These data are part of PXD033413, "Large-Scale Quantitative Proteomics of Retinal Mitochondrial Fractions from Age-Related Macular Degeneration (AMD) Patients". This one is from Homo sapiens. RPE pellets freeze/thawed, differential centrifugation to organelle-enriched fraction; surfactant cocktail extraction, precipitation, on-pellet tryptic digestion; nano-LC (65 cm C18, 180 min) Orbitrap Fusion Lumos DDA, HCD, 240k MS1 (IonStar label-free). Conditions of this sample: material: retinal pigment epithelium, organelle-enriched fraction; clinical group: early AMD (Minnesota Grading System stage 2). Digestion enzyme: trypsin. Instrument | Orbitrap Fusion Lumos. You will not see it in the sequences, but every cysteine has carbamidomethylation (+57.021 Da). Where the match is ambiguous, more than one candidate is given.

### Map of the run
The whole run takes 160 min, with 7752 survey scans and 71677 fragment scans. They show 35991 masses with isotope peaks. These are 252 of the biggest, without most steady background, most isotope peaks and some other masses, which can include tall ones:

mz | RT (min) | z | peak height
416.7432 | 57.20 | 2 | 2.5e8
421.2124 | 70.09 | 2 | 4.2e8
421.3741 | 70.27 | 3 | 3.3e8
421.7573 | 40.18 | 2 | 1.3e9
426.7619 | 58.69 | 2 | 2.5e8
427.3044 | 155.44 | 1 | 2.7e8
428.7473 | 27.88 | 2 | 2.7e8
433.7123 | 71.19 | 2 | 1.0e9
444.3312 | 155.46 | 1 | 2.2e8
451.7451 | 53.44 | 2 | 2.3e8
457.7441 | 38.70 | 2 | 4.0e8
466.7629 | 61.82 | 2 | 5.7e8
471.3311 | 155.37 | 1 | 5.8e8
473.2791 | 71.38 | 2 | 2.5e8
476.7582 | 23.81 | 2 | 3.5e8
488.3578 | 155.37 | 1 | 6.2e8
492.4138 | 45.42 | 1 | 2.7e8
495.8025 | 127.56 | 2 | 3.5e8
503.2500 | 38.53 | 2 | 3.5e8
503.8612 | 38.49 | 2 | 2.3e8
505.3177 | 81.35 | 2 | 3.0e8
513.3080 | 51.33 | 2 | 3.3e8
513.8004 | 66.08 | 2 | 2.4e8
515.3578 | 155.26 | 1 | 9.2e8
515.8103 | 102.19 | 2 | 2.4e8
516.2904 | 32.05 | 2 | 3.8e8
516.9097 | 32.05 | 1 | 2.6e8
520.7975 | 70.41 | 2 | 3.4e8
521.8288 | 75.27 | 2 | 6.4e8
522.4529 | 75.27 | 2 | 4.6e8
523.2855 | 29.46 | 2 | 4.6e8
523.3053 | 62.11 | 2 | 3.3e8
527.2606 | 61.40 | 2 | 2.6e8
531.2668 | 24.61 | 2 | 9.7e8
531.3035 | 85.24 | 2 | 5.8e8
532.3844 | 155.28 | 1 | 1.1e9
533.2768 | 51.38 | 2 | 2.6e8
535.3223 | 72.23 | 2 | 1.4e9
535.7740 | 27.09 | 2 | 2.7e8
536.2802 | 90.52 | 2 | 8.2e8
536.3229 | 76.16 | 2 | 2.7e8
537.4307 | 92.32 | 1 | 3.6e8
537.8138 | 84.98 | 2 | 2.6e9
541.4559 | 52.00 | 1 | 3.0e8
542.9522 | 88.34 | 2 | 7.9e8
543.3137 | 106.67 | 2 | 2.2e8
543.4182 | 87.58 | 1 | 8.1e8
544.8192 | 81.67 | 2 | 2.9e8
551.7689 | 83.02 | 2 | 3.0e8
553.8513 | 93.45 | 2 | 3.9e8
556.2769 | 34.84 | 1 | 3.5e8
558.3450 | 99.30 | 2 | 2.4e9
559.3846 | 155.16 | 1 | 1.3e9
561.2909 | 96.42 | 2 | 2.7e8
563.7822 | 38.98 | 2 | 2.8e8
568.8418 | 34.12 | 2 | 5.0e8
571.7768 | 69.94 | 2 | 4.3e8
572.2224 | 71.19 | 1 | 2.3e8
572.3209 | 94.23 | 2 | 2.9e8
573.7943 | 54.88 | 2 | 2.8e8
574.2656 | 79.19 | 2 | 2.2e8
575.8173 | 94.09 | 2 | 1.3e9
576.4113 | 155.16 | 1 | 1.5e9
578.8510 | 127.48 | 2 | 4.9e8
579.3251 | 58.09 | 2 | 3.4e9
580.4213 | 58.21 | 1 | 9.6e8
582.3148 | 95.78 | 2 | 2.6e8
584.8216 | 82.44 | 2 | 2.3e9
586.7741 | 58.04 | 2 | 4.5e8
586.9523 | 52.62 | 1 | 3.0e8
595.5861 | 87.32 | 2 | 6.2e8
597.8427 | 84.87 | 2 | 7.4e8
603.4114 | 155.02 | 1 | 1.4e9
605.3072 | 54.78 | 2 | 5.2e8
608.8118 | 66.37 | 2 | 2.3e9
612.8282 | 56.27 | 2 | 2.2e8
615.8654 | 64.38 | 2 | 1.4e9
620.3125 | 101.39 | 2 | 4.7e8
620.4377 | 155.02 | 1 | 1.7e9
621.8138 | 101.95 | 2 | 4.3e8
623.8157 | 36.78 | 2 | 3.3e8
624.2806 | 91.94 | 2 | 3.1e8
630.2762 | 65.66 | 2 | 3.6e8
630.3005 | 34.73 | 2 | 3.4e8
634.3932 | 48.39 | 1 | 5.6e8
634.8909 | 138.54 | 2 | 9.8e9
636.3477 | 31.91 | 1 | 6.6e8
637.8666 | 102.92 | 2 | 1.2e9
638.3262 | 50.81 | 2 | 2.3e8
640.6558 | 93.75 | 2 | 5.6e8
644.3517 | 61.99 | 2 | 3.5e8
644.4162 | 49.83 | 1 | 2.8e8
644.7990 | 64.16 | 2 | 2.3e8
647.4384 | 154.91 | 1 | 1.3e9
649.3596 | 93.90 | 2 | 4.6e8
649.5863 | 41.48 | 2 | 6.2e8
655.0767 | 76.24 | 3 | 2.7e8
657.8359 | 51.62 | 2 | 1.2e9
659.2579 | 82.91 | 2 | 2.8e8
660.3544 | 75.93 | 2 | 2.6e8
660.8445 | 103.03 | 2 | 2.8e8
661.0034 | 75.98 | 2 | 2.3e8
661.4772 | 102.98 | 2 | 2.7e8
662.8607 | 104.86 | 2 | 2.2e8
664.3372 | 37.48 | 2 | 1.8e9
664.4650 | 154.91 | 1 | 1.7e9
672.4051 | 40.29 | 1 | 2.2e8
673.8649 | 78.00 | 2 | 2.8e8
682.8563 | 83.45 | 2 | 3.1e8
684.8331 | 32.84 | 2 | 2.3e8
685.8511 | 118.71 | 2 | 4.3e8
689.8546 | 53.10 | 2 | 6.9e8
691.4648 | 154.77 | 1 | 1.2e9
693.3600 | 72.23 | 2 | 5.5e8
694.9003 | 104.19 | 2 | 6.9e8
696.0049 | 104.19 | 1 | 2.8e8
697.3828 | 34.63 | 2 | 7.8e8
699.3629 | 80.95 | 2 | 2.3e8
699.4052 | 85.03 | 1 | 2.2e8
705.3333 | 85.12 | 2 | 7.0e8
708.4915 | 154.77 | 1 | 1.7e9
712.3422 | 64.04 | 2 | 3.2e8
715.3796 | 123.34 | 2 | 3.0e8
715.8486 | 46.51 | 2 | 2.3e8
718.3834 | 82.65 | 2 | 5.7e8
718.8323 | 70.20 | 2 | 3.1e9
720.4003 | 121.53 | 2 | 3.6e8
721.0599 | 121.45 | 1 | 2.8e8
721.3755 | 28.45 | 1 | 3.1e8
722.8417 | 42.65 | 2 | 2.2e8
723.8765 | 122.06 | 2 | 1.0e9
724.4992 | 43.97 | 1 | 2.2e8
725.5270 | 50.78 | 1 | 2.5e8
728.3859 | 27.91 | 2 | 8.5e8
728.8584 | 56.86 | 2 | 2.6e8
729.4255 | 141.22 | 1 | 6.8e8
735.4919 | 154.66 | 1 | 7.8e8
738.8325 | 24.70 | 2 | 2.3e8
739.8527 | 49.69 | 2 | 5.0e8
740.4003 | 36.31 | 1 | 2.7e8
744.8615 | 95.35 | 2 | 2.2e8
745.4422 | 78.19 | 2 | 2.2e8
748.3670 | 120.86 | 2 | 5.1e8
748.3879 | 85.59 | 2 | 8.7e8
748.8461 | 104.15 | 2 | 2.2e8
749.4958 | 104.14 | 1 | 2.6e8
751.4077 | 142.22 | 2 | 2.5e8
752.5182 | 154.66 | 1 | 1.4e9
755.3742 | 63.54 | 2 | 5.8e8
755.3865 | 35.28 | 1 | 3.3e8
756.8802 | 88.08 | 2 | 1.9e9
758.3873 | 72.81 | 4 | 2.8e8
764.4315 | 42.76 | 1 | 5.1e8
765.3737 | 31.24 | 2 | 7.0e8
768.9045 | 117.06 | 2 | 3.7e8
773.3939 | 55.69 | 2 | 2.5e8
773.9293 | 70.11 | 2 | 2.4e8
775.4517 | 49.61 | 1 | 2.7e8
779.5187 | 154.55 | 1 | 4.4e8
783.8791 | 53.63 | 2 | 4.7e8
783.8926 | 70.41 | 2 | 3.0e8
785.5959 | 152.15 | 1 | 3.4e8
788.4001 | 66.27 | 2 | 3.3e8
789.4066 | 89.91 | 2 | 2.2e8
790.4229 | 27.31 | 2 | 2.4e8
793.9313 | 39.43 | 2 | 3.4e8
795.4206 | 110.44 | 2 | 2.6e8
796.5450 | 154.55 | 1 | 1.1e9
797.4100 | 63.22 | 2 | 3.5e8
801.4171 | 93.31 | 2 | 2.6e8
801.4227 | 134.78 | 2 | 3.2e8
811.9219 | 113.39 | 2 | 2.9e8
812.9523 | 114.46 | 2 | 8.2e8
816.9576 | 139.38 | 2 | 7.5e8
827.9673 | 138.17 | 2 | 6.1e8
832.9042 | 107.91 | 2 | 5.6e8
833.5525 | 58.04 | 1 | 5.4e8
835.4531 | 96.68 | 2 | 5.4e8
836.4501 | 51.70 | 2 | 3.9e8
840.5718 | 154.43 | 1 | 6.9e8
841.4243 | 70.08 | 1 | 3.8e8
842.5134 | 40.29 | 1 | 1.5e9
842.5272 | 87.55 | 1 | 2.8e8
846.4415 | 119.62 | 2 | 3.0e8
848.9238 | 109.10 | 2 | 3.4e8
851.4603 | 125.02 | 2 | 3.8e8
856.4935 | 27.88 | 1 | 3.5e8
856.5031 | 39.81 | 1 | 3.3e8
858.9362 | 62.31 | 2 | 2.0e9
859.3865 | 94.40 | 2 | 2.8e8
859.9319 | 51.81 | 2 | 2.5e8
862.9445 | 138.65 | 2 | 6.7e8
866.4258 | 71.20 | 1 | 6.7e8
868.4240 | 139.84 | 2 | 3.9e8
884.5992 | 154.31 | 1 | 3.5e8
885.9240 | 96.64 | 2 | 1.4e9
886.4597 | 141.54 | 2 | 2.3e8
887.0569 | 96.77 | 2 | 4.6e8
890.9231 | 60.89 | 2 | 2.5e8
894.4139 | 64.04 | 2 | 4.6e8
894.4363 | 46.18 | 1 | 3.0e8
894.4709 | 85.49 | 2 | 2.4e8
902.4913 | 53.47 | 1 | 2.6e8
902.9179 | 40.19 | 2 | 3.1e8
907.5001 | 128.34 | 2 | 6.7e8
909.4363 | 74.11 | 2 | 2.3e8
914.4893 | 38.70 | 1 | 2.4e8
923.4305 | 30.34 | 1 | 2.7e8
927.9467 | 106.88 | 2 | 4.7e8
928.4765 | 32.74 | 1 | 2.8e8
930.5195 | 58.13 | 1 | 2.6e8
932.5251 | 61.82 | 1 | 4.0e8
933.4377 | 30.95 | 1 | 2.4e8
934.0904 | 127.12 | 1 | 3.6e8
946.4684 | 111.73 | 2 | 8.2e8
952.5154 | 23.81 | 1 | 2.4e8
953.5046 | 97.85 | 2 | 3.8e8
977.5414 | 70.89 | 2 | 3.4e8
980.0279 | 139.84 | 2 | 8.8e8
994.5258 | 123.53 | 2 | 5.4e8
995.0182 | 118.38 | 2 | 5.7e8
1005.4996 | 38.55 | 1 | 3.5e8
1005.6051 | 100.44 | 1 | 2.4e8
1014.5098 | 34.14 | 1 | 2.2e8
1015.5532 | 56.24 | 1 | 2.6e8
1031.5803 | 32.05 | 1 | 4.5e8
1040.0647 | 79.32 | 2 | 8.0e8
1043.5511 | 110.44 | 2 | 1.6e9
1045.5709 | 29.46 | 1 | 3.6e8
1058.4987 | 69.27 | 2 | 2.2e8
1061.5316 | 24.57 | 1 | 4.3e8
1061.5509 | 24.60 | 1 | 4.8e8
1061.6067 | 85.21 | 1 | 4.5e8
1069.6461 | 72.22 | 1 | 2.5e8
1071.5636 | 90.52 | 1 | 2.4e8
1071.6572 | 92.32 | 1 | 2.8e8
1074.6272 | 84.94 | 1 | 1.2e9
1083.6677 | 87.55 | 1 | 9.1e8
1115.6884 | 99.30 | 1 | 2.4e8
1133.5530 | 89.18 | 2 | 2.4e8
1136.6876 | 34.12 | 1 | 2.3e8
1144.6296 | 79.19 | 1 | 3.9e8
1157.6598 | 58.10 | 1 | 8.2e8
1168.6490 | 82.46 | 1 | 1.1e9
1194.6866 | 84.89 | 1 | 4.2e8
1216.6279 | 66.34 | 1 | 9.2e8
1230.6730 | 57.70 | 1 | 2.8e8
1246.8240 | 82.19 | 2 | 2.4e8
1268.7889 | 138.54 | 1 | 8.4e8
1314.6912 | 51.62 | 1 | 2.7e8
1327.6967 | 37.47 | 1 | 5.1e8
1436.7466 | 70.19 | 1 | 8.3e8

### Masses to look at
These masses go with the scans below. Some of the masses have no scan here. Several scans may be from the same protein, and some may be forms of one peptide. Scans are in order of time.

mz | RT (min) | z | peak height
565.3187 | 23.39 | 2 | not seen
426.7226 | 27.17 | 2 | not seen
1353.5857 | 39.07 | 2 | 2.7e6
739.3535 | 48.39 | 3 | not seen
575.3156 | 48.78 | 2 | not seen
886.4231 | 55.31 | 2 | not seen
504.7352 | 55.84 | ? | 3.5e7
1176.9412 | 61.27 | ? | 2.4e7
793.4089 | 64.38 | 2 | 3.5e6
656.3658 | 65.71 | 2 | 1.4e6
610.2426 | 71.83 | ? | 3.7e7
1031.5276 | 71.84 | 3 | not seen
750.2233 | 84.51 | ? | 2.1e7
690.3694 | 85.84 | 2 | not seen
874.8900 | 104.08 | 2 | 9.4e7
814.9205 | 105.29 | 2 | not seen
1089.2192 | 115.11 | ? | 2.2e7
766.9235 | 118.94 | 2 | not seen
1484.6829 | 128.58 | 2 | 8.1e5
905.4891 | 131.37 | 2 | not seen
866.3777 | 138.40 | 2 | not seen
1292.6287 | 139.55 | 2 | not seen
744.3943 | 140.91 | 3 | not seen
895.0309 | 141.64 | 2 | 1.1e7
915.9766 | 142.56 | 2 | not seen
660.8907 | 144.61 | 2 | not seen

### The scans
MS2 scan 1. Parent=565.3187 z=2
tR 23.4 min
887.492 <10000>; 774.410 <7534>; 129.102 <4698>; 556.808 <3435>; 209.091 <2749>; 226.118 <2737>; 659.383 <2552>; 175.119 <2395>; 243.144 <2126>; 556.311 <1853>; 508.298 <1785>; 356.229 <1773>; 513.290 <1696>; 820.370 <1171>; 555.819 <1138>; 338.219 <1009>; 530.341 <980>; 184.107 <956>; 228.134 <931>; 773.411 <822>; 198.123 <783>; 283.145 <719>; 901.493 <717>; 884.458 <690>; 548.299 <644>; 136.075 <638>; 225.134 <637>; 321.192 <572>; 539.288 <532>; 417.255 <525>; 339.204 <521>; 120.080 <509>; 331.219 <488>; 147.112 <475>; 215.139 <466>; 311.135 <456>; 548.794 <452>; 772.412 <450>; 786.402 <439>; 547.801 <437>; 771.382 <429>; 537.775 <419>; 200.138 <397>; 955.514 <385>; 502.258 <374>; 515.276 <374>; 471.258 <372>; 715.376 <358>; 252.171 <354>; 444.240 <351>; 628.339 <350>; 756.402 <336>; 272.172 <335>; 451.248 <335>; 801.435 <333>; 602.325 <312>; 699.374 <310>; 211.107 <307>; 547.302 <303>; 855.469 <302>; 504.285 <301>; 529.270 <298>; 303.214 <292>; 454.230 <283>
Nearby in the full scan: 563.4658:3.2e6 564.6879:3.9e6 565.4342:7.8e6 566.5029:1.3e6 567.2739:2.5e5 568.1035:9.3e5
Candidate: NKLDELNKR [very strong]
Protein: Autotaxin (ENPP2, Q13822)
Fragment ions:
* 175.119 = y1
* 200.138 = LN-CO internal
* 225.134 = b2-H2O
* 226.118 = b2-NH3
* 228.134 = LN internal
* 243.144 = b2
* 303.214 = y2
* 321.192 = y5-H2O(2+)
* 338.219 = b3-H2O
* 339.204 = b3-NH3
* 356.229 = b3
* 417.255 = y3
* 454.230 = b4-NH3
* 471.258 = b4
* 508.298 = y8(2+)
* 530.341 = y4
* 556.311 = precursor-H2O(2+)
* 556.808 = precursor-NH3(2+)
* 659.383 = y5
* 756.402 = y6-H2O
* 774.410 = y6
* 887.492 = y7
* 955.514 = b8

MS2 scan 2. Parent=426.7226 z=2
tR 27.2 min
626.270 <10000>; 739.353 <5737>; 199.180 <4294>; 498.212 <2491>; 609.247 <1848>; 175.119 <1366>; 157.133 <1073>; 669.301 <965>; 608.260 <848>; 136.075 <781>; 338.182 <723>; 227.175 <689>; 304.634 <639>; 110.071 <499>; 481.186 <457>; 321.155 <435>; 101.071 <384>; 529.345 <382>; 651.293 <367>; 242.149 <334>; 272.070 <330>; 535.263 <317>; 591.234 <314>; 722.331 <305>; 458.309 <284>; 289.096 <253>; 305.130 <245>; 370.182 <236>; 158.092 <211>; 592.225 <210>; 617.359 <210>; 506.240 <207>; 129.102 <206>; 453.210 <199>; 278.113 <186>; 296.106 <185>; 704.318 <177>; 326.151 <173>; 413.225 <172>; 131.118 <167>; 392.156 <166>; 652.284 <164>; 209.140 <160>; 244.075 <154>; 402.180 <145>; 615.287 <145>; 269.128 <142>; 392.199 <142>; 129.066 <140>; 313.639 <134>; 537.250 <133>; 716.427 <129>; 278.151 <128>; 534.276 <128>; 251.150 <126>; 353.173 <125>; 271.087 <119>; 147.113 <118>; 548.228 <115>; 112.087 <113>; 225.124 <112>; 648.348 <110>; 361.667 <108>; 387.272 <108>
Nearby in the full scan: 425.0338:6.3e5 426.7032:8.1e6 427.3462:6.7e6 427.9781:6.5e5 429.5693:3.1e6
Candidate: LIAGYCR [moderate] / LIAGCYR [very weak]
Two adjacent residues could be the other way round.
Protein: FERM and PDZ domain-containing protein 3 (FRMPD3, Q5JV73), if the peptide is right
Fragment ions (best match):
* 101.071 = AG-CO internal
* 112.087 = immonium R-NH3
* 129.066 = AG internal
* 136.075 = immonium Y
* 158.092 = y1-NH3
* 175.119 = y1
* 199.180 = a2
* 227.175 = b2
* 242.149 = IAG internal
* 313.639 = y5(2+)
* 361.667 = y6-NH3(2+)
* 370.182 = y6(2+)
* 481.186 = y3-NH3
* 498.212 = y3
* 609.247 = y5-NH3
* 626.270 = y5
* 722.331 = y6-NH3
* 739.353 = y6

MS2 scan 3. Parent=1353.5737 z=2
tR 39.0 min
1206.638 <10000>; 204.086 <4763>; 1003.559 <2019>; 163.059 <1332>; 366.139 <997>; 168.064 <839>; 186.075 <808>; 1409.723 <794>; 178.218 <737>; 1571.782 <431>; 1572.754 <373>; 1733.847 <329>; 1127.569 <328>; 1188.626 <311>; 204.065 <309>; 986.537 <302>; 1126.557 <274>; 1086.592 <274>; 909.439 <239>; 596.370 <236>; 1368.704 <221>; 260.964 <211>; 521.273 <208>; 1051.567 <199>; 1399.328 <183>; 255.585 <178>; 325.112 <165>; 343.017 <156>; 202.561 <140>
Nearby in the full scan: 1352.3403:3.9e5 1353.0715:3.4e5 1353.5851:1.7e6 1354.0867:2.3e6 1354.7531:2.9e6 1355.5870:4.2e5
Candidate: AIIAN(+1702.58)LTCK [strong]
Protein: Autotaxin (ENPP2, Q13822)
Fragment ions:
* 168.064 = ox HexNAc-2H2O
* 186.075 = ox HexNAc-H2O
* 204.086 = ox HexNAc
* 366.139 = ox HexHexNAc
* 521.273 = y4
* 596.370 = b6
* 1003.559 = Y0
* 1206.638 = Y1
* 1409.723 = Y2
* 1571.782 = Y3
* 1733.847 = Y4

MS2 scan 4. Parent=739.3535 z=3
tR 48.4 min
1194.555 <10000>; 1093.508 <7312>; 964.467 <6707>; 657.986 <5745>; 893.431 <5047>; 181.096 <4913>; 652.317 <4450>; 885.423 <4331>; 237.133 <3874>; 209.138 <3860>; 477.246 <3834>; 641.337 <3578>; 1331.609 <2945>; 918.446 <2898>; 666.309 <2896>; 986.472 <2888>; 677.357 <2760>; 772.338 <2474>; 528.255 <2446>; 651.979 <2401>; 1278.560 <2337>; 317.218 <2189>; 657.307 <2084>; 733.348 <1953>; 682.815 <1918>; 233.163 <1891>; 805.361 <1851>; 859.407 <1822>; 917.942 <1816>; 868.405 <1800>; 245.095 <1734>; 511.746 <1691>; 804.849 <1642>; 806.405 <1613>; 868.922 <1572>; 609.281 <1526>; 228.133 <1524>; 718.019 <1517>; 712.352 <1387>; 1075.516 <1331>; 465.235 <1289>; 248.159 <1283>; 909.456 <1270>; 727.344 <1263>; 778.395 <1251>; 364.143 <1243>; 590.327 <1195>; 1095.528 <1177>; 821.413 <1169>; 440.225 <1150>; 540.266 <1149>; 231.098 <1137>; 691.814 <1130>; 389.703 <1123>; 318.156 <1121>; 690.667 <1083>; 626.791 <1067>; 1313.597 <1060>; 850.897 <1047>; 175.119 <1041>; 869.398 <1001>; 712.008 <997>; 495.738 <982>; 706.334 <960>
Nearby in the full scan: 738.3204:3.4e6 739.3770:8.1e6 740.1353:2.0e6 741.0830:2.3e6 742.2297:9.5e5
Candidate: M(+15.99)PHVQYIHTEASESLCGLK [very strong]
Protein: Metalloproteinase inhibitor 3 (TIMP3, P35625)
Fragment ions:
* 181.096 = b2-CH4SO
* 209.138 = HV-CO internal
* 228.133 = VQ internal
* 237.133 = HV internal
* 245.095 = b2
* 317.218 = y3
* 318.156 = b3-CH4SO
* 364.143 = b3-H2O
* 477.246 = y4
* 511.746 = b8(2+)
* 528.255 = HVQY internal
* 590.327 = y5
* 609.281 = b5
* 626.791 = b10(2+)
* 657.307 = y12-H2O(2+)
* 657.986 = y17(3+)
* 666.309 = y12(2+)
* 677.357 = y6
* 718.019 = precursor-CH4SO(3+)
* 733.348 = precursor-H2O(3+)
* 772.338 = b6
* 804.849 = b14-H2O(2+)
* 806.405 = y7
* 859.407 = y15-H2O(2+)
* 868.405 = y15(2+)
* 885.423 = b7
* 893.431 = y8
* 917.942 = y16(2+)
* 918.446 = y16(2+) iso1
* 964.467 = y9
* 986.472 = y17(2+)
* 1075.516 = y10-H2O
* 1093.508 = y10
* 1194.555 = y11
* 1313.597 = y12-H2O
* 1331.609 = y12

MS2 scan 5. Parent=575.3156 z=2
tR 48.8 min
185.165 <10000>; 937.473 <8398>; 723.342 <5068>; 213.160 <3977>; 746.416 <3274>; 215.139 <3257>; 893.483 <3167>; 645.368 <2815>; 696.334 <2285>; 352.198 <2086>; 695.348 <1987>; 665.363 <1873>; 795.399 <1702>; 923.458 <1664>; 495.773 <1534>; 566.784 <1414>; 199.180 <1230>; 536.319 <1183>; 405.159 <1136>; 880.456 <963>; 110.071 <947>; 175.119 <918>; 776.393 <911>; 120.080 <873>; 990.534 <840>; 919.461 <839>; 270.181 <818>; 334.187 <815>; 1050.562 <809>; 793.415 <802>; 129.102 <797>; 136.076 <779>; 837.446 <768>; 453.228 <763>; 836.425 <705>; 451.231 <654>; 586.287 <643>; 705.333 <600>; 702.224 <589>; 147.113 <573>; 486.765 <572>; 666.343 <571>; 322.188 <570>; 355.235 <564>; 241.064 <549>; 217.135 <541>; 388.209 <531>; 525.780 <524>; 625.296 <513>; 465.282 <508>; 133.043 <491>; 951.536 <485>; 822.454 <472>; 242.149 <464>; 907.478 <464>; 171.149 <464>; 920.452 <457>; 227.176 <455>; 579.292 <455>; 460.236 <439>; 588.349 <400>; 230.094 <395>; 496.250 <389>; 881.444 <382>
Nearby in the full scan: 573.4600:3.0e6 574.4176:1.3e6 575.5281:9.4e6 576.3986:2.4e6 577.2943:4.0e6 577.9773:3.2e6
Candidate: VLGSQEALHPV [very strong]
Protein: Amine oxidase [flavin-containing] A (MAOA, P21397)
Fragment ions:
* 110.071 = immonium H
* 185.165 = a2
* 213.160 = b2
* 215.139 = y2
* 270.181 = b3
* 322.188 = ALH internal
* 334.187 = y3-H2O
* 352.198 = y3
* 388.209 = y7-H2O(2+)
* 451.231 = EALH internal
* 460.236 = y9-H2O(2+)
* 465.282 = y4
* 525.780 = y10(2+)
* 536.319 = y5
* 665.363 = y6
* 776.393 = y7-NH3
* 793.415 = y7
* 880.456 = y8
* 919.461 = y9-H2O
* 920.452 = y9-NH3
* 937.473 = y9
* 1050.562 = y10

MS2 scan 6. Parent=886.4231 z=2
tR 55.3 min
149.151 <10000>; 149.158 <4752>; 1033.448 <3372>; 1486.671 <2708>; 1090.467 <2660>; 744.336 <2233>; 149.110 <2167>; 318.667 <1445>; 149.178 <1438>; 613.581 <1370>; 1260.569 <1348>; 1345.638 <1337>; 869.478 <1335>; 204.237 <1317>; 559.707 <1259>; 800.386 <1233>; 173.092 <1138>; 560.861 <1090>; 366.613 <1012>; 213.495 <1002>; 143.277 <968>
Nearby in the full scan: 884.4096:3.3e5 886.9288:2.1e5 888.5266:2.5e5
Candidate: TALPEGLGPYCAETHR [strong]
Protein: Polyamine-transporting ATPase 13A2 (ATP13A2, Q9NQ11)
Fragment ions:
* 173.092 = b2
* 800.386 = y14(2+)
* 1033.448 = y8
* 1090.467 = y9
* 1260.569 = y11
* 1486.671 = y13

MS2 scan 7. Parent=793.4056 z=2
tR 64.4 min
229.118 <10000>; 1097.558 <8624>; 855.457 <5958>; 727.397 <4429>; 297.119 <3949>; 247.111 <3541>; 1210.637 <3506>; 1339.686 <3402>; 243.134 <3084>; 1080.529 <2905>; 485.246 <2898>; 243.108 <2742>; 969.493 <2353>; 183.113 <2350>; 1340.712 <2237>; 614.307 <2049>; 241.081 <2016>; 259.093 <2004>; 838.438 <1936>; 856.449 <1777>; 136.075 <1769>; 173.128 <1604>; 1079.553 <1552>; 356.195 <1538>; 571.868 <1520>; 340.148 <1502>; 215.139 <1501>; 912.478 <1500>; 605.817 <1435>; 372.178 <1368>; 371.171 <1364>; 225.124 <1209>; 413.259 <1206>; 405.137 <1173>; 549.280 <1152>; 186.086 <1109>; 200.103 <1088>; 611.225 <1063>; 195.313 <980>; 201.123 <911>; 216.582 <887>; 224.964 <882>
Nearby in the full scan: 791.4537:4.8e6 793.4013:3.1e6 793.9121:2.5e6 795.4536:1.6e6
Candidate: KLEDQLQGGQLEEV [very strong]
Protein: NADH dehydrogenase [ubiquinone] 1 alpha subcomplex subunit 5 (NDUFA5, Q16718)
Fragment ions:
* 186.086 = QG internal
* 215.139 = LE-CO internal
* 225.124 = LE-H2O internal
* 229.118 = y2-H2O
* 241.081 = EE-H2O internal
* 243.108 = QGG internal
* 243.134 = LE internal
* 259.093 = EE internal
* 372.178 = LEE internal
* 485.246 = b9(2+)
* 549.280 = b10(2+)
* 605.817 = b11(2+)
* 614.307 = b5
* 727.397 = b6
* 838.438 = b7-NH3
* 855.457 = b7
* 912.478 = b8
* 969.493 = b9
* 1079.553 = b10-H2O
* 1080.529 = b10-NH3
* 1097.558 = b10
* 1210.637 = b11
* 1339.686 = b12

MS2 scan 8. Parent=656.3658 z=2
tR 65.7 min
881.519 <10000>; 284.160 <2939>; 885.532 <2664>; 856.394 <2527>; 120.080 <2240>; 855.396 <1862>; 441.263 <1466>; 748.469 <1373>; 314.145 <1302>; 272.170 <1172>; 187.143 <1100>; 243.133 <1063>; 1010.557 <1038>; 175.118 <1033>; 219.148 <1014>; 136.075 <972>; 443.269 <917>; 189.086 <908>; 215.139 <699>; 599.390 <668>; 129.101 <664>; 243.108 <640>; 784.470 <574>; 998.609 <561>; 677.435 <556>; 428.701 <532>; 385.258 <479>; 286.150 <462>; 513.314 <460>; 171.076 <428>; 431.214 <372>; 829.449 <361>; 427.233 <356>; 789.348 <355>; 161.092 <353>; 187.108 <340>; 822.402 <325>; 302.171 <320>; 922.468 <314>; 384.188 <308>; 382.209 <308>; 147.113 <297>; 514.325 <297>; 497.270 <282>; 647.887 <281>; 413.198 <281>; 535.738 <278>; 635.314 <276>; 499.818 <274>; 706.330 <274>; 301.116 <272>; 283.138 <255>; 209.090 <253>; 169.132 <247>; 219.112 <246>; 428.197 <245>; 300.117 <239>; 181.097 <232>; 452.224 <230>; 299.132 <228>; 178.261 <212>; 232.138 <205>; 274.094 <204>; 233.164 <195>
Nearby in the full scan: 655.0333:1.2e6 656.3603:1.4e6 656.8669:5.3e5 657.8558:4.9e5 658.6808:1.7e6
Candidate: STLEPGQTLLPR [very strong]
Protein: FERM, ARHGEF and pleckstrin domain-containing protein 2 (FARP2, O94887)
Fragment ions:
* 161.092 = a2
* 171.076 = b2-H2O
* 175.118 = y1
* 187.143 = TL-CO internal
* 189.086 = b2
* 215.139 = TL internal
* 243.133 = LE internal
* 272.170 = y2
* 283.138 = PGQ internal
* 284.160 = b3-H2O
* 302.171 = b3
* 384.188 = PGQT internal
* 385.258 = y3
* 413.198 = b4-H2O
* 431.214 = b4
* 441.263 = y8(2+)
* 497.270 = y9-NH3(2+)
* 599.390 = y5
* 784.470 = y7
* 881.519 = y8
* 1010.557 = y9

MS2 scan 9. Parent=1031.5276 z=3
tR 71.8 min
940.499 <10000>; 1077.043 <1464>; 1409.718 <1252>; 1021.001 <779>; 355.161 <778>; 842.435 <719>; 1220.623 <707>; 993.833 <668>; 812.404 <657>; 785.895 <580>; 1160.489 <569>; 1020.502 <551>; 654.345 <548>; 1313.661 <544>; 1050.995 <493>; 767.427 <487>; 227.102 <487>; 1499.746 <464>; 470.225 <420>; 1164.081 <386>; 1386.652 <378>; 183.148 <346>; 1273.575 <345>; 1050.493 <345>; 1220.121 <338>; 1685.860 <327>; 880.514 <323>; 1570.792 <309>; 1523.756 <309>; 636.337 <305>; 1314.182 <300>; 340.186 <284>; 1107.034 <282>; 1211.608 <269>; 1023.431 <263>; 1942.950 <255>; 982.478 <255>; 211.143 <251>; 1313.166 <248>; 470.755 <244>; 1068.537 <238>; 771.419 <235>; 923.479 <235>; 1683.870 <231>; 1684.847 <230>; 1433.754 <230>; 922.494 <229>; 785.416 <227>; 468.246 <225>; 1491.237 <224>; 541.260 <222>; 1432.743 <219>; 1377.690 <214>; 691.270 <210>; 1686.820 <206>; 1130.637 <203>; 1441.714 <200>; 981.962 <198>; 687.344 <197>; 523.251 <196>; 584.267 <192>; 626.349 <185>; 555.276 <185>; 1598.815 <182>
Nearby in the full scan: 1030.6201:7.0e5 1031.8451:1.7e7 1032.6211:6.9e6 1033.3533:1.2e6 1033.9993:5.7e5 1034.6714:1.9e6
Candidate: IPEQSVLLLHACAHNPTGVDPRPEQWK [very strong]
Protein: Aspartate aminotransferase, mitochondrial (GOT2, P00505)
Fragment ions:
* 183.148 = a2
* 211.143 = b2
* 227.102 = PE internal
* 340.186 = b3
* 355.161 = PEQ internal
* 468.246 = b4
* 470.225 = PTGVD internal
* 470.755 = y7(2+)
* 541.260 = PEQSV internal
* 555.276 = b5
* 626.349 = a6
* 636.337 = b6-H2O
* 654.345 = b6
* 687.344 = y5
* 767.427 = b7
* 785.416 = b14(2+)
* 842.435 = b15(2+)
* 880.514 = b8
* 922.494 = y7-H2O
* 923.479 = y7-NH3
* 940.499 = y7
* 981.962 = y17(2+)
* 993.833 = y26(3+)
* 1050.493 = y18(2+)
* 1050.995 = y18(2+) iso1
* 1068.537 = b20-NH3(2+)
* 1077.043 = b20(2+)
* 1107.034 = y19(2+)
* 1211.608 = y10
* 1220.121 = y21(2+)
* 1220.623 = y21(2+) iso1
* 1313.166 = y23(2+)
* 1313.661 = y23(2+) iso1
* 1409.718 = y12
* 1432.743 = b13
* 1433.754 = b13 iso1
* 1441.714 = y25(2+)
* 1523.756 = y13
* 1683.870 = b15

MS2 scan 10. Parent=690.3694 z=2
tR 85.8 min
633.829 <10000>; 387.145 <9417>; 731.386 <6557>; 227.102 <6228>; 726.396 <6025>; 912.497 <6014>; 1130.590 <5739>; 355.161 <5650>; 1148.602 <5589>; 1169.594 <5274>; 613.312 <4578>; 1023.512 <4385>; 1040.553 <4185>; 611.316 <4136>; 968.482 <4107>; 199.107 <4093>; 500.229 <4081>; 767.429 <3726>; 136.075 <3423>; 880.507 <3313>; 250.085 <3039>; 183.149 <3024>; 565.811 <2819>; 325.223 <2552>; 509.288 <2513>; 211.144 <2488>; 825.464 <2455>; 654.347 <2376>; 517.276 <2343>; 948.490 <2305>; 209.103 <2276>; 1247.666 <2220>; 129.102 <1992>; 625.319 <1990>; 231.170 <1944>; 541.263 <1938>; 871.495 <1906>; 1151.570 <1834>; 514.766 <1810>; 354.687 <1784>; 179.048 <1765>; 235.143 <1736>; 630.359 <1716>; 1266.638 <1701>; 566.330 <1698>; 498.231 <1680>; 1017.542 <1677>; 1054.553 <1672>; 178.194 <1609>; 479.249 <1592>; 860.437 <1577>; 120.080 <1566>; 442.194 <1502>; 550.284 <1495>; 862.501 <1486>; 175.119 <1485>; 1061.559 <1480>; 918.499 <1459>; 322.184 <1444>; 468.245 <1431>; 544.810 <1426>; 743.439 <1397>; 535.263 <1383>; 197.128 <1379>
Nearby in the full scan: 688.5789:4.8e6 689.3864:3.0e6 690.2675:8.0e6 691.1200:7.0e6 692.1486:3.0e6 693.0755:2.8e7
Relative to scan 9, this peptide measures about 1712.84 Da lighter. Shared peaks include that scan's b2, b4, b6, b7 and b8.
Candidate: IPEQSVLLLHAC [very strong]
Protein: Aspartate aminotransferase, mitochondrial (GOT2, P00505)
Fragment ions:
* 179.048 = y1
* 183.149 = a2
* 199.107 = PE-CO internal
* 209.103 = HA internal
* 211.144 = b2
* 227.102 = PE internal
* 250.085 = y2
* 355.161 = PEQ internal
* 387.145 = y3
* 442.194 = PEQS internal
* 468.245 = b4
* 500.229 = y4
* 541.263 = PEQSV internal
* 613.312 = y5
* 625.319 = y11-NH3(2+)
* 633.829 = y11(2+)
* 654.347 = b6
* 726.396 = y6
* 767.429 = b7
* 825.464 = y7
* 862.501 = b8-H2O
* 880.507 = b8
* 912.497 = y8
* 1040.553 = y9
* 1169.594 = y10

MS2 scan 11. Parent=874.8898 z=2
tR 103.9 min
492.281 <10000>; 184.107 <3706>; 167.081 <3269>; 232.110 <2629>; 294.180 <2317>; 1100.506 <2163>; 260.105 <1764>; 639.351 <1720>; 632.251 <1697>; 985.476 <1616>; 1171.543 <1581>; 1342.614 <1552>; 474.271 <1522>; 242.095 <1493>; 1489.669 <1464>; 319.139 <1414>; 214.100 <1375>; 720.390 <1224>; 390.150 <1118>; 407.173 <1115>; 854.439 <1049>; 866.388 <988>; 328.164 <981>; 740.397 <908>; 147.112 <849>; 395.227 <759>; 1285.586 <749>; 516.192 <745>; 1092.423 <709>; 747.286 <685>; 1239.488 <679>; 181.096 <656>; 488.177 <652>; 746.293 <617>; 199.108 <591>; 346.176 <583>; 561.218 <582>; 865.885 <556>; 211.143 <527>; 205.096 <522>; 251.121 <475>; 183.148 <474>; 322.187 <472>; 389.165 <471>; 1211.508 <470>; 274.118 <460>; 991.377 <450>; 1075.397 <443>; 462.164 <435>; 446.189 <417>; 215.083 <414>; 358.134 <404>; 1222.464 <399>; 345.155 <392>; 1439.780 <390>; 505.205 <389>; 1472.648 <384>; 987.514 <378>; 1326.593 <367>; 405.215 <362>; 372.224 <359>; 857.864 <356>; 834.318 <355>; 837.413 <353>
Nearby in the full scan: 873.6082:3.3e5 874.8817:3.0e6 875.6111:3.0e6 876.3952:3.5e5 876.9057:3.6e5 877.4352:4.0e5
Candidate: QMFGNADMNTFPTFK [very strong]
Protein: ATP synthase peripheral stalk subunit F6, mitochondrial (ATP5PF, P18859)
Fragment ions:
* 147.112 = y1
* 181.096 = PT-H2O internal
* 199.108 = PT internal
* 205.096 = FG internal
* 232.110 = a2
* 242.095 = b2-H2O
* 260.105 = b2
* 294.180 = y2
* 319.139 = FGN internal
* 328.164 = TFP-H2O internal
* 346.176 = TFP internal
* 358.134 = GNAD internal
* 389.165 = b3-H2O
* 390.150 = b3-NH3
* 395.227 = y3
* 407.173 = b3
* 446.189 = b4-H2O
* 462.164 = DMNT internal
* 474.271 = y4-H2O
* 492.281 = y4
* 561.218 = b5-NH3
* 632.251 = b6-NH3
* 639.351 = y5
* 740.397 = y6
* 746.293 = b7-H2O
* 837.413 = y7-NH3
* 854.439 = y7
* 865.885 = precursor-H2O(2+)
* 866.388 = precursor-H2O(2+) iso1
* 985.476 = y8
* 991.377 = b9-H2O
* 1092.423 = b10-H2O
* 1100.506 = y9
* 1171.543 = y10
* 1239.488 = b11-H2O
* 1285.586 = y11
* 1342.614 = y12
* 1472.648 = y13-NH3
* 1489.669 = y13

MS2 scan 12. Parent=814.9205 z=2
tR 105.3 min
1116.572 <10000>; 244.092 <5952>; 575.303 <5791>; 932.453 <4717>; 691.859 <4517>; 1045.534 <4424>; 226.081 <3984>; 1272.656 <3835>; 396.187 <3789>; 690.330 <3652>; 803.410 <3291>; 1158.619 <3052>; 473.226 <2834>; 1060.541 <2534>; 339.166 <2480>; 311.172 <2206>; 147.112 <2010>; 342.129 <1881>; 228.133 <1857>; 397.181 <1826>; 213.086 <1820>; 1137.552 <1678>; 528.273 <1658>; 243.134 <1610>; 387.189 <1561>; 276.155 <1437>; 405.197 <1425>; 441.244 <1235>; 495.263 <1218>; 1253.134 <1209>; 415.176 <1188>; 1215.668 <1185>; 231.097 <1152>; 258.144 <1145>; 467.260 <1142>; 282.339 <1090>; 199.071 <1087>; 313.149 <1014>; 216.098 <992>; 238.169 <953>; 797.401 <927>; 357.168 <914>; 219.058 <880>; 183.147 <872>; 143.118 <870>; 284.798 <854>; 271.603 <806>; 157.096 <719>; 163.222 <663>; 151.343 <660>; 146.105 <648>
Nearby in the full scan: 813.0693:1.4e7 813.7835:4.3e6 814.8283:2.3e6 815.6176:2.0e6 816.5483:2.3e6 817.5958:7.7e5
Candidate: ENLGVALEIDGLEEK [very strong]
Protein: Coiled-coil domain-containing protein 167 (CCDC167, Q9P0B6)
Fragment ions:
* 147.112 = y1
* 157.096 = GV internal
* 216.098 = a2
* 226.081 = b2-H2O
* 228.133 = NL internal
* 243.134 = LE internal
* 244.092 = b2
* 258.144 = y2-H2O
* 276.155 = y2
* 339.166 = b3-H2O
* 387.189 = y3-H2O
* 396.187 = b4-H2O
* 405.197 = y3
* 575.303 = y5
* 690.330 = y6
* 803.410 = y7
* 932.453 = y8
* 1045.534 = y9
* 1116.572 = y10
* 1272.656 = y12

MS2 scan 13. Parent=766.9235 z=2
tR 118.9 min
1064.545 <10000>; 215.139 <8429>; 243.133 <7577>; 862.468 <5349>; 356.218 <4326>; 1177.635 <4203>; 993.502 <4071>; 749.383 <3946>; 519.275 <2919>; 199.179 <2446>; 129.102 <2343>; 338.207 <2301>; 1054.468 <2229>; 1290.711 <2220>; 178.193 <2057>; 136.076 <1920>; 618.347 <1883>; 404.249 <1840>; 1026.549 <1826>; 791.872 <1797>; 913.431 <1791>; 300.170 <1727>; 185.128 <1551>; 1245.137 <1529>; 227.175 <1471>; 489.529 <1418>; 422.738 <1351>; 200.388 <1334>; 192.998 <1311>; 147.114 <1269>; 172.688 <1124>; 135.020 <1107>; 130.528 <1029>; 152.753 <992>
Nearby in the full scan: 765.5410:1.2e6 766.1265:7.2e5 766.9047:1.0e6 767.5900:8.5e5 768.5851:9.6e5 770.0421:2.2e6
Candidate: EILLAMLMVDKEK [very strong]
Protein: Calmodulin-like protein 4 (CALML4, Q96GE6)
Fragment ions:
* 129.102 = y1-H2O
* 147.114 = y1
* 185.128 = LA internal
* 199.179 = IL-CO internal
* 215.139 = a2
* 227.175 = IL internal
* 243.133 = b2
* 338.207 = b3-H2O
* 356.218 = b3
* 404.249 = y3
* 422.738 = y7-H2O(2+)
* 519.275 = y4
* 618.347 = y5
* 749.383 = y6
* 862.468 = y7
* 993.502 = y8
* 1064.545 = y9
* 1177.635 = y10
* 1290.711 = y11

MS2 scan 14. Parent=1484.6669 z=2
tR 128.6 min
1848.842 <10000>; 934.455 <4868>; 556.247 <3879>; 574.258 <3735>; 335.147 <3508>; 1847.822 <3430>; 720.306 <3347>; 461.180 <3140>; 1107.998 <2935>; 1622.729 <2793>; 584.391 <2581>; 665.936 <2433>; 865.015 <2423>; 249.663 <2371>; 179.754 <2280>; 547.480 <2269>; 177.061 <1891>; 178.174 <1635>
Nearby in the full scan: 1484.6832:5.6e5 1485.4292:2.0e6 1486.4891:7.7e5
Candidate: NMNTLYPDATPEELQAMDNVCIICR [weak]
Protein: E3 ubiquitin-protein ligase synoviolin (SYVN1, Q86TM6), if the peptide is right
Fragment ions:
* 335.147 = y2
* 461.180 = b4
* 556.247 = b5-H2O
* 574.258 = b5
* 720.306 = b6-NH3
* 934.455 = y7
* 1107.998 = y19-NH3(2+)
* 1847.822 = y15

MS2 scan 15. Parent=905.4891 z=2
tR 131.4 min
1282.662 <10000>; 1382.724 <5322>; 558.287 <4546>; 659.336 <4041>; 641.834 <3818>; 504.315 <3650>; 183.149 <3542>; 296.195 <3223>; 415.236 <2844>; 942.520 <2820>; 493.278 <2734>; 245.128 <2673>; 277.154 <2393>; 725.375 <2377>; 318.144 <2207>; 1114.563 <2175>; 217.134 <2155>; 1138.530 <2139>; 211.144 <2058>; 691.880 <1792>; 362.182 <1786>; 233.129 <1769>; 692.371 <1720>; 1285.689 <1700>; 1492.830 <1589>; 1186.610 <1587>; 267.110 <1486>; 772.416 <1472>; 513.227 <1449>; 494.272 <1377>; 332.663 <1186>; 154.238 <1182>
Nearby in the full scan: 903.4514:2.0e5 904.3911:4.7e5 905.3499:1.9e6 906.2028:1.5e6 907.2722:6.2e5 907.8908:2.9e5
Candidate: KFVIPLDEDEVPPGVR [weak] / PKPNGRTVEVAEGEAVR at M+1 [very weak]
Another sequence also explains some of the peaks.
Protein: Isoform 4 of DNA excision repair protein ERCC-1 (ERCC1, P07992-4), if the peptide is right
Fragment ions (best match):
* 942.520 = b8
* 1186.610 = b10
* 1285.689 = b11
* 1382.724 = b12

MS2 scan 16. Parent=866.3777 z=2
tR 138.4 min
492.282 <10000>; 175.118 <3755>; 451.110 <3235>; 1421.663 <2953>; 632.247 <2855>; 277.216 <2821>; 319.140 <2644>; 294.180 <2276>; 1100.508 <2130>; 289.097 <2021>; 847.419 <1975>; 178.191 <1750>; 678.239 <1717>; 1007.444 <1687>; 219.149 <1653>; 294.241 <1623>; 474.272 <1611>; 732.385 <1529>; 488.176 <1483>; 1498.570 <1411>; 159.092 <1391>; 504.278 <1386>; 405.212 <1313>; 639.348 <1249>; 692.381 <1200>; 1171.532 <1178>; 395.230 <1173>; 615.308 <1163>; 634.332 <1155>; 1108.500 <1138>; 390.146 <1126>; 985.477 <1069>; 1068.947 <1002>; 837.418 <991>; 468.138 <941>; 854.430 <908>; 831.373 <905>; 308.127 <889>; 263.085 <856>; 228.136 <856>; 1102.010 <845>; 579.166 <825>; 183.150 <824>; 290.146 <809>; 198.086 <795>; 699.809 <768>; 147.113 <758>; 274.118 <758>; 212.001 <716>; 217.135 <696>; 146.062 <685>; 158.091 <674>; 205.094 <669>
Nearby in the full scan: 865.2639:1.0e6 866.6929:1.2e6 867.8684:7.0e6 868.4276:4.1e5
Relative to scan 11, this peptide measures about 17.02 Da lighter. Shared peaks include scan 11's y2, y3, y4, y5, y7, y8, y9 and y10. Moved by the same mass: that scan's b3 to 390.146.
Candidate: (-17.03)-QMFGNADMNTFPTFK [very strong]
Protein: ATP synthase peripheral stalk subunit F6, mitochondrial (ATP5PF, P18859)
Fragment ions:
* 147.113 = y1
* 294.180 = y2
* 319.140 = FGN internal
* 390.146 = b3
* 395.230 = y3
* 474.272 = y4-H2O
* 492.282 = y4
* 632.247 = b6
* 639.348 = y5
* 837.418 = y7-NH3
* 854.430 = y7
* 985.477 = y8
* 1100.508 = y9
* 1171.532 = y10

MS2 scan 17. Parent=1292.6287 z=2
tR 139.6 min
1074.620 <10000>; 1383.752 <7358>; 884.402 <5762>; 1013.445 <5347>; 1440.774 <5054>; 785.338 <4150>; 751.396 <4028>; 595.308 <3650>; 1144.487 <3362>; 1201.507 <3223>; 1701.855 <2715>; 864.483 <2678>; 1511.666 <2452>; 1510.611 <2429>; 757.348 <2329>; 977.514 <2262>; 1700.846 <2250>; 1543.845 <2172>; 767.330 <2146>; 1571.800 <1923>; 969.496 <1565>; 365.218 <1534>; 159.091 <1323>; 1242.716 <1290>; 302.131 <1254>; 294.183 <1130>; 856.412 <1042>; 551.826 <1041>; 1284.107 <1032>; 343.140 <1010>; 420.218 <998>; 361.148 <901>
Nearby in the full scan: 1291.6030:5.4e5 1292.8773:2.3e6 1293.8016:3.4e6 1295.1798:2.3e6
Candidate: SSWWTHVEMGPPDPILGVTEAFK [very strong]
Protein: Aspartate aminotransferase, mitochondrial (GOT2, P00505)
Fragment ions:
* 159.091 = immonium W
* 294.183 = y2
* 302.131 = TEA internal
* 343.140 = b3-H2O
* 361.148 = b3
* 365.218 = y3
* 595.308 = y5
* 751.396 = y7
* 767.330 = b6-H2O
* 785.338 = b6
* 856.412 = a7
* 864.483 = y8
* 884.402 = b7
* 1013.445 = b8
* 1074.620 = y10
* 1144.487 = b9
* 1201.507 = b10
* 1284.107 = precursor-NH3(2+)
* 1383.752 = y13
* 1440.774 = y14
* 1571.800 = y15
* 1700.846 = y16
* 1701.855 = y16 iso1

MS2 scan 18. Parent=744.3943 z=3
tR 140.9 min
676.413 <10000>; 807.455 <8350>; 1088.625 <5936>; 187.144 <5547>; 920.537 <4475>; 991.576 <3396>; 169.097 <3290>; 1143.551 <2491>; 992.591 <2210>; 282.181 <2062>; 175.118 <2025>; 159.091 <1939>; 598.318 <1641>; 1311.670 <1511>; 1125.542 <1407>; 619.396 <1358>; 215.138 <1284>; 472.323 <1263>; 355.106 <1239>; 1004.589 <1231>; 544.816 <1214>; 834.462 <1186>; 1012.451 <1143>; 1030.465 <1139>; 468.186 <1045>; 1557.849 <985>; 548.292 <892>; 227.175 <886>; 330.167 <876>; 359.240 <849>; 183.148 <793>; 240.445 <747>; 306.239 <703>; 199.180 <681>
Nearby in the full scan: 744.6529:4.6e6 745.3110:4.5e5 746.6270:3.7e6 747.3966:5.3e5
Candidate: TLDDTKPDGSLPAIMGFILAR [very strong]
Protein: Amine oxidase [flavin-containing] A (MAOA, P21397)
Fragment ions:
* 169.097 = PA internal
* 175.118 = y1
* 187.144 = a2
* 199.180 = IL-CO internal
* 215.138 = b2
* 227.175 = IL internal
* 282.181 = LPA internal
* 330.167 = b3
* 359.240 = y3
* 472.323 = y4
* 544.816 = y10(2+)
* 619.396 = y5
* 676.413 = y6
* 807.455 = y7
* 834.462 = y16-H2O(2+)
* 920.537 = y8
* 991.576 = y9
* 1012.451 = b10-H2O
* 1030.465 = b10
* 1088.625 = y10
* 1125.542 = b11-H2O
* 1143.551 = b11
* 1557.849 = y15

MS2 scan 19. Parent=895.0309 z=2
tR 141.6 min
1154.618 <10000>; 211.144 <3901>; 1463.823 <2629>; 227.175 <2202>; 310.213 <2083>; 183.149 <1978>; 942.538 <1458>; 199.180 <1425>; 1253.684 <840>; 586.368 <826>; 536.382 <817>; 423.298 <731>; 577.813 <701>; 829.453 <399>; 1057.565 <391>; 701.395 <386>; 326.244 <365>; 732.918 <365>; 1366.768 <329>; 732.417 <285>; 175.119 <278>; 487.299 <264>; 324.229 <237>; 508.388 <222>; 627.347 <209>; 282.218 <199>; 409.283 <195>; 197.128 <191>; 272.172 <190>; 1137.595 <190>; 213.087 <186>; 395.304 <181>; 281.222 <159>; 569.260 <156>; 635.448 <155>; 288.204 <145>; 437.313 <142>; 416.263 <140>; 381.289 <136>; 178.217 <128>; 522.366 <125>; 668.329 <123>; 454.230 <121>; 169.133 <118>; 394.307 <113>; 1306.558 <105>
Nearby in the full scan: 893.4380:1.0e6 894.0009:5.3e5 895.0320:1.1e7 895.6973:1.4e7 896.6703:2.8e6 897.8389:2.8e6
Candidate: LLVPLVPDLQDVAQLR [very strong]
Protein: Extended synaptotagmin-1 (ESYT1, Q9BSJ8)
Fragment ions:
* 169.133 = VP-CO internal
* 175.119 = y1
* 183.149 = PL-CO internal
* 197.128 = VP internal
* 199.180 = a2
* 211.144 = PL internal
* 213.087 = PD internal
* 227.175 = b2
* 288.204 = y2
* 310.213 = LVP internal
* 326.244 = b3
* 395.304 = a4
* 409.283 = VPLV internal
* 416.263 = y3
* 423.298 = b4
* 454.230 = PDLQ internal
* 487.299 = y4
* 508.388 = a5
* 536.382 = b5
* 569.260 = PDLQD internal
* 577.813 = y10(2+)
* 586.368 = y5
* 627.347 = y11(2+)
* 635.448 = b6
* 668.329 = PDLQDV internal
* 701.395 = y6
* 732.417 = y13(2+)
* 732.918 = y13(2+) iso1
* 829.453 = y7
* 942.538 = y8
* 1057.565 = y9
* 1137.595 = y10-NH3
* 1154.618 = y10
* 1253.684 = y11
* 1366.768 = y12
* 1463.823 = y13

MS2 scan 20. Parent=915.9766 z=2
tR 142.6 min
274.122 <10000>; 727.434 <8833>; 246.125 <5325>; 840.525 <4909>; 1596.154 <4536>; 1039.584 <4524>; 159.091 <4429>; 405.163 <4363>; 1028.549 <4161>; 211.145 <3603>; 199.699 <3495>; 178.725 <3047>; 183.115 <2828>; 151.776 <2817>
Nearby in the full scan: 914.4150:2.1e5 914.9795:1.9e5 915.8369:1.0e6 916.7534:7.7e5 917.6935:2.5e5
Candidate: CLMAWESIIPLLQEK [strong]
Protein: Sorting nexin-30 (SNX30, Q5VWJ9)
Fragment ions:
* 159.091 = immonium W
* 211.145 = IP internal
* 246.125 = a2
* 274.122 = b2
* 405.163 = b3
* 727.434 = y6
* 840.525 = y7

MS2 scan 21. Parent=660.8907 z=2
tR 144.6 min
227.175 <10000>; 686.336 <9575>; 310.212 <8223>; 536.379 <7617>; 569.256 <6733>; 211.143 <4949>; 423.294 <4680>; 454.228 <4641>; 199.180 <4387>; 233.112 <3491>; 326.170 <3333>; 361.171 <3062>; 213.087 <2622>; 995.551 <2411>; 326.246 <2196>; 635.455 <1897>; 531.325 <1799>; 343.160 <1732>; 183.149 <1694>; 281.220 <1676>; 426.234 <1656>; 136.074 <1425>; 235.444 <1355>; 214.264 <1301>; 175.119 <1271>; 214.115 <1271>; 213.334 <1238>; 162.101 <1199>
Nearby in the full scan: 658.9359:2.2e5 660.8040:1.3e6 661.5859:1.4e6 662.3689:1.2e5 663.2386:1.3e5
Compared with scan 19, the neutral mass is about 468.28 Da lighter. The peaks in common include that scan's b2, b3, b4, b5 and b6. Moved by the same mass: that scan's y6 to 233.112 (y2 here), y7 to 361.171 (y3 here), y10 to 686.336 (y6 here), y13 to 995.551 (y9 here).
Candidate: LLVPLVPDLQDV [very strong]
Protein: Extended synaptotagmin-1 (ESYT1, Q9BSJ8)
Fragment ions:
* 183.149 = PL-CO internal
* 199.180 = a2
* 211.143 = PL internal
* 213.087 = PD internal
* 227.175 = b2
* 233.112 = y2
* 310.212 = LVP internal
* 326.170 = PDL internal
* 326.246 = b3
* 343.160 = y3-H2O
* 361.171 = y3
* 423.294 = b4
* 454.228 = PDLQ internal
* 536.379 = b5
* 569.256 = PDLQD internal
* 635.455 = b6
* 686.336 = y6
* 995.551 = y9

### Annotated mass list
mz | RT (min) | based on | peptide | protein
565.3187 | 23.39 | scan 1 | NKLDELNKR | ENPP2
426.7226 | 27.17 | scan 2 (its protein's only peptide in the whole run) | LIAGYCR (uncertain) | FRMPD3, if the peptide is right (rests on one peptide)
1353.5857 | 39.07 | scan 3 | AIIAN(+1702.58)LTCK | ENPP2
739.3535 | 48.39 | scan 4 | M(+15.99)PHVQYIHTEASESLCGLK | TIMP3
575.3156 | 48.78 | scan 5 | VLGSQEALHPV | MAOA
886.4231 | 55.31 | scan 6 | TALPEGLGPYCAETHR | ATP13A2
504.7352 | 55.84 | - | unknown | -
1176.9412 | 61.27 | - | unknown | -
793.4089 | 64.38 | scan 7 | KLEDQLQGGQLEEV | NDUFA5
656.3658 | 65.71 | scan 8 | STLEPGQTLLPR | FARP2
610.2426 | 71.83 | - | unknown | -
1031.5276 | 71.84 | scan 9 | IPEQSVLLLHACAHNPTGVDPRPEQWK | GOT2
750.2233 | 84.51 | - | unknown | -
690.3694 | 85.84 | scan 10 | IPEQSVLLLHAC | GOT2
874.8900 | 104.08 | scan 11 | QMFGNADMNTFPTFK | ATP5PF
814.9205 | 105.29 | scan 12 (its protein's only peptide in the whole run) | ENLGVALEIDGLEEK | CCDC167 (rests on one peptide)
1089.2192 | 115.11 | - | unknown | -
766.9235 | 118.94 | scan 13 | EILLAMLMVDKEK | CALML4
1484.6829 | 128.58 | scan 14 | NMNTLYPDATPEELQAMDNVCIICR (uncertain) | SYVN1, if the peptide is right
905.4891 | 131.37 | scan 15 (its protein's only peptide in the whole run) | KFVIPLDEDEVPPGVR (only a guess) | ERCC1, if the peptide is right (rests on one peptide)
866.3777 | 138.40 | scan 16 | (-17.03)-QMFGNADMNTFPTFK | ATP5PF
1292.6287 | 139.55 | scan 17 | SSWWTHVEMGPPDPILGVTEAFK | GOT2
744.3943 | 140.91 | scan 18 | TLDDTKPDGSLPAIMGFILAR | MAOA
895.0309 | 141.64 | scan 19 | LLVPLVPDLQDVAQLR | ESYT1
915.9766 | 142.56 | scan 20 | CLMAWESIIPLLQEK | SNX30
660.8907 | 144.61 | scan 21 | LLVPLVPDLQDV | ESYT1

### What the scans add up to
- Scans 1 and 3: 2 peptides of Autotaxin (ENPP2, Q13822). These scans cover residues 407-415 and 577-585 of its 863 residues.
- Scans 5 and 18: 2 peptides of Amine oxidase [flavin-containing] A (MAOA, P21397). These scans cover residues 336-356 and 380-390 of its 527 residues.
- Scans 9, 10 and 17: 3 peptides of Aspartate aminotransferase, mitochondrial (GOT2, P00505). These scans cover residues 30-52 and 201-227 of its 430 residues.
- Scans 19 and 21: 2 peptides of Extended synaptotagmin-1 (ESYT1, Q9BSJ8). These scans cover residues 308-323 of its 1104 residues.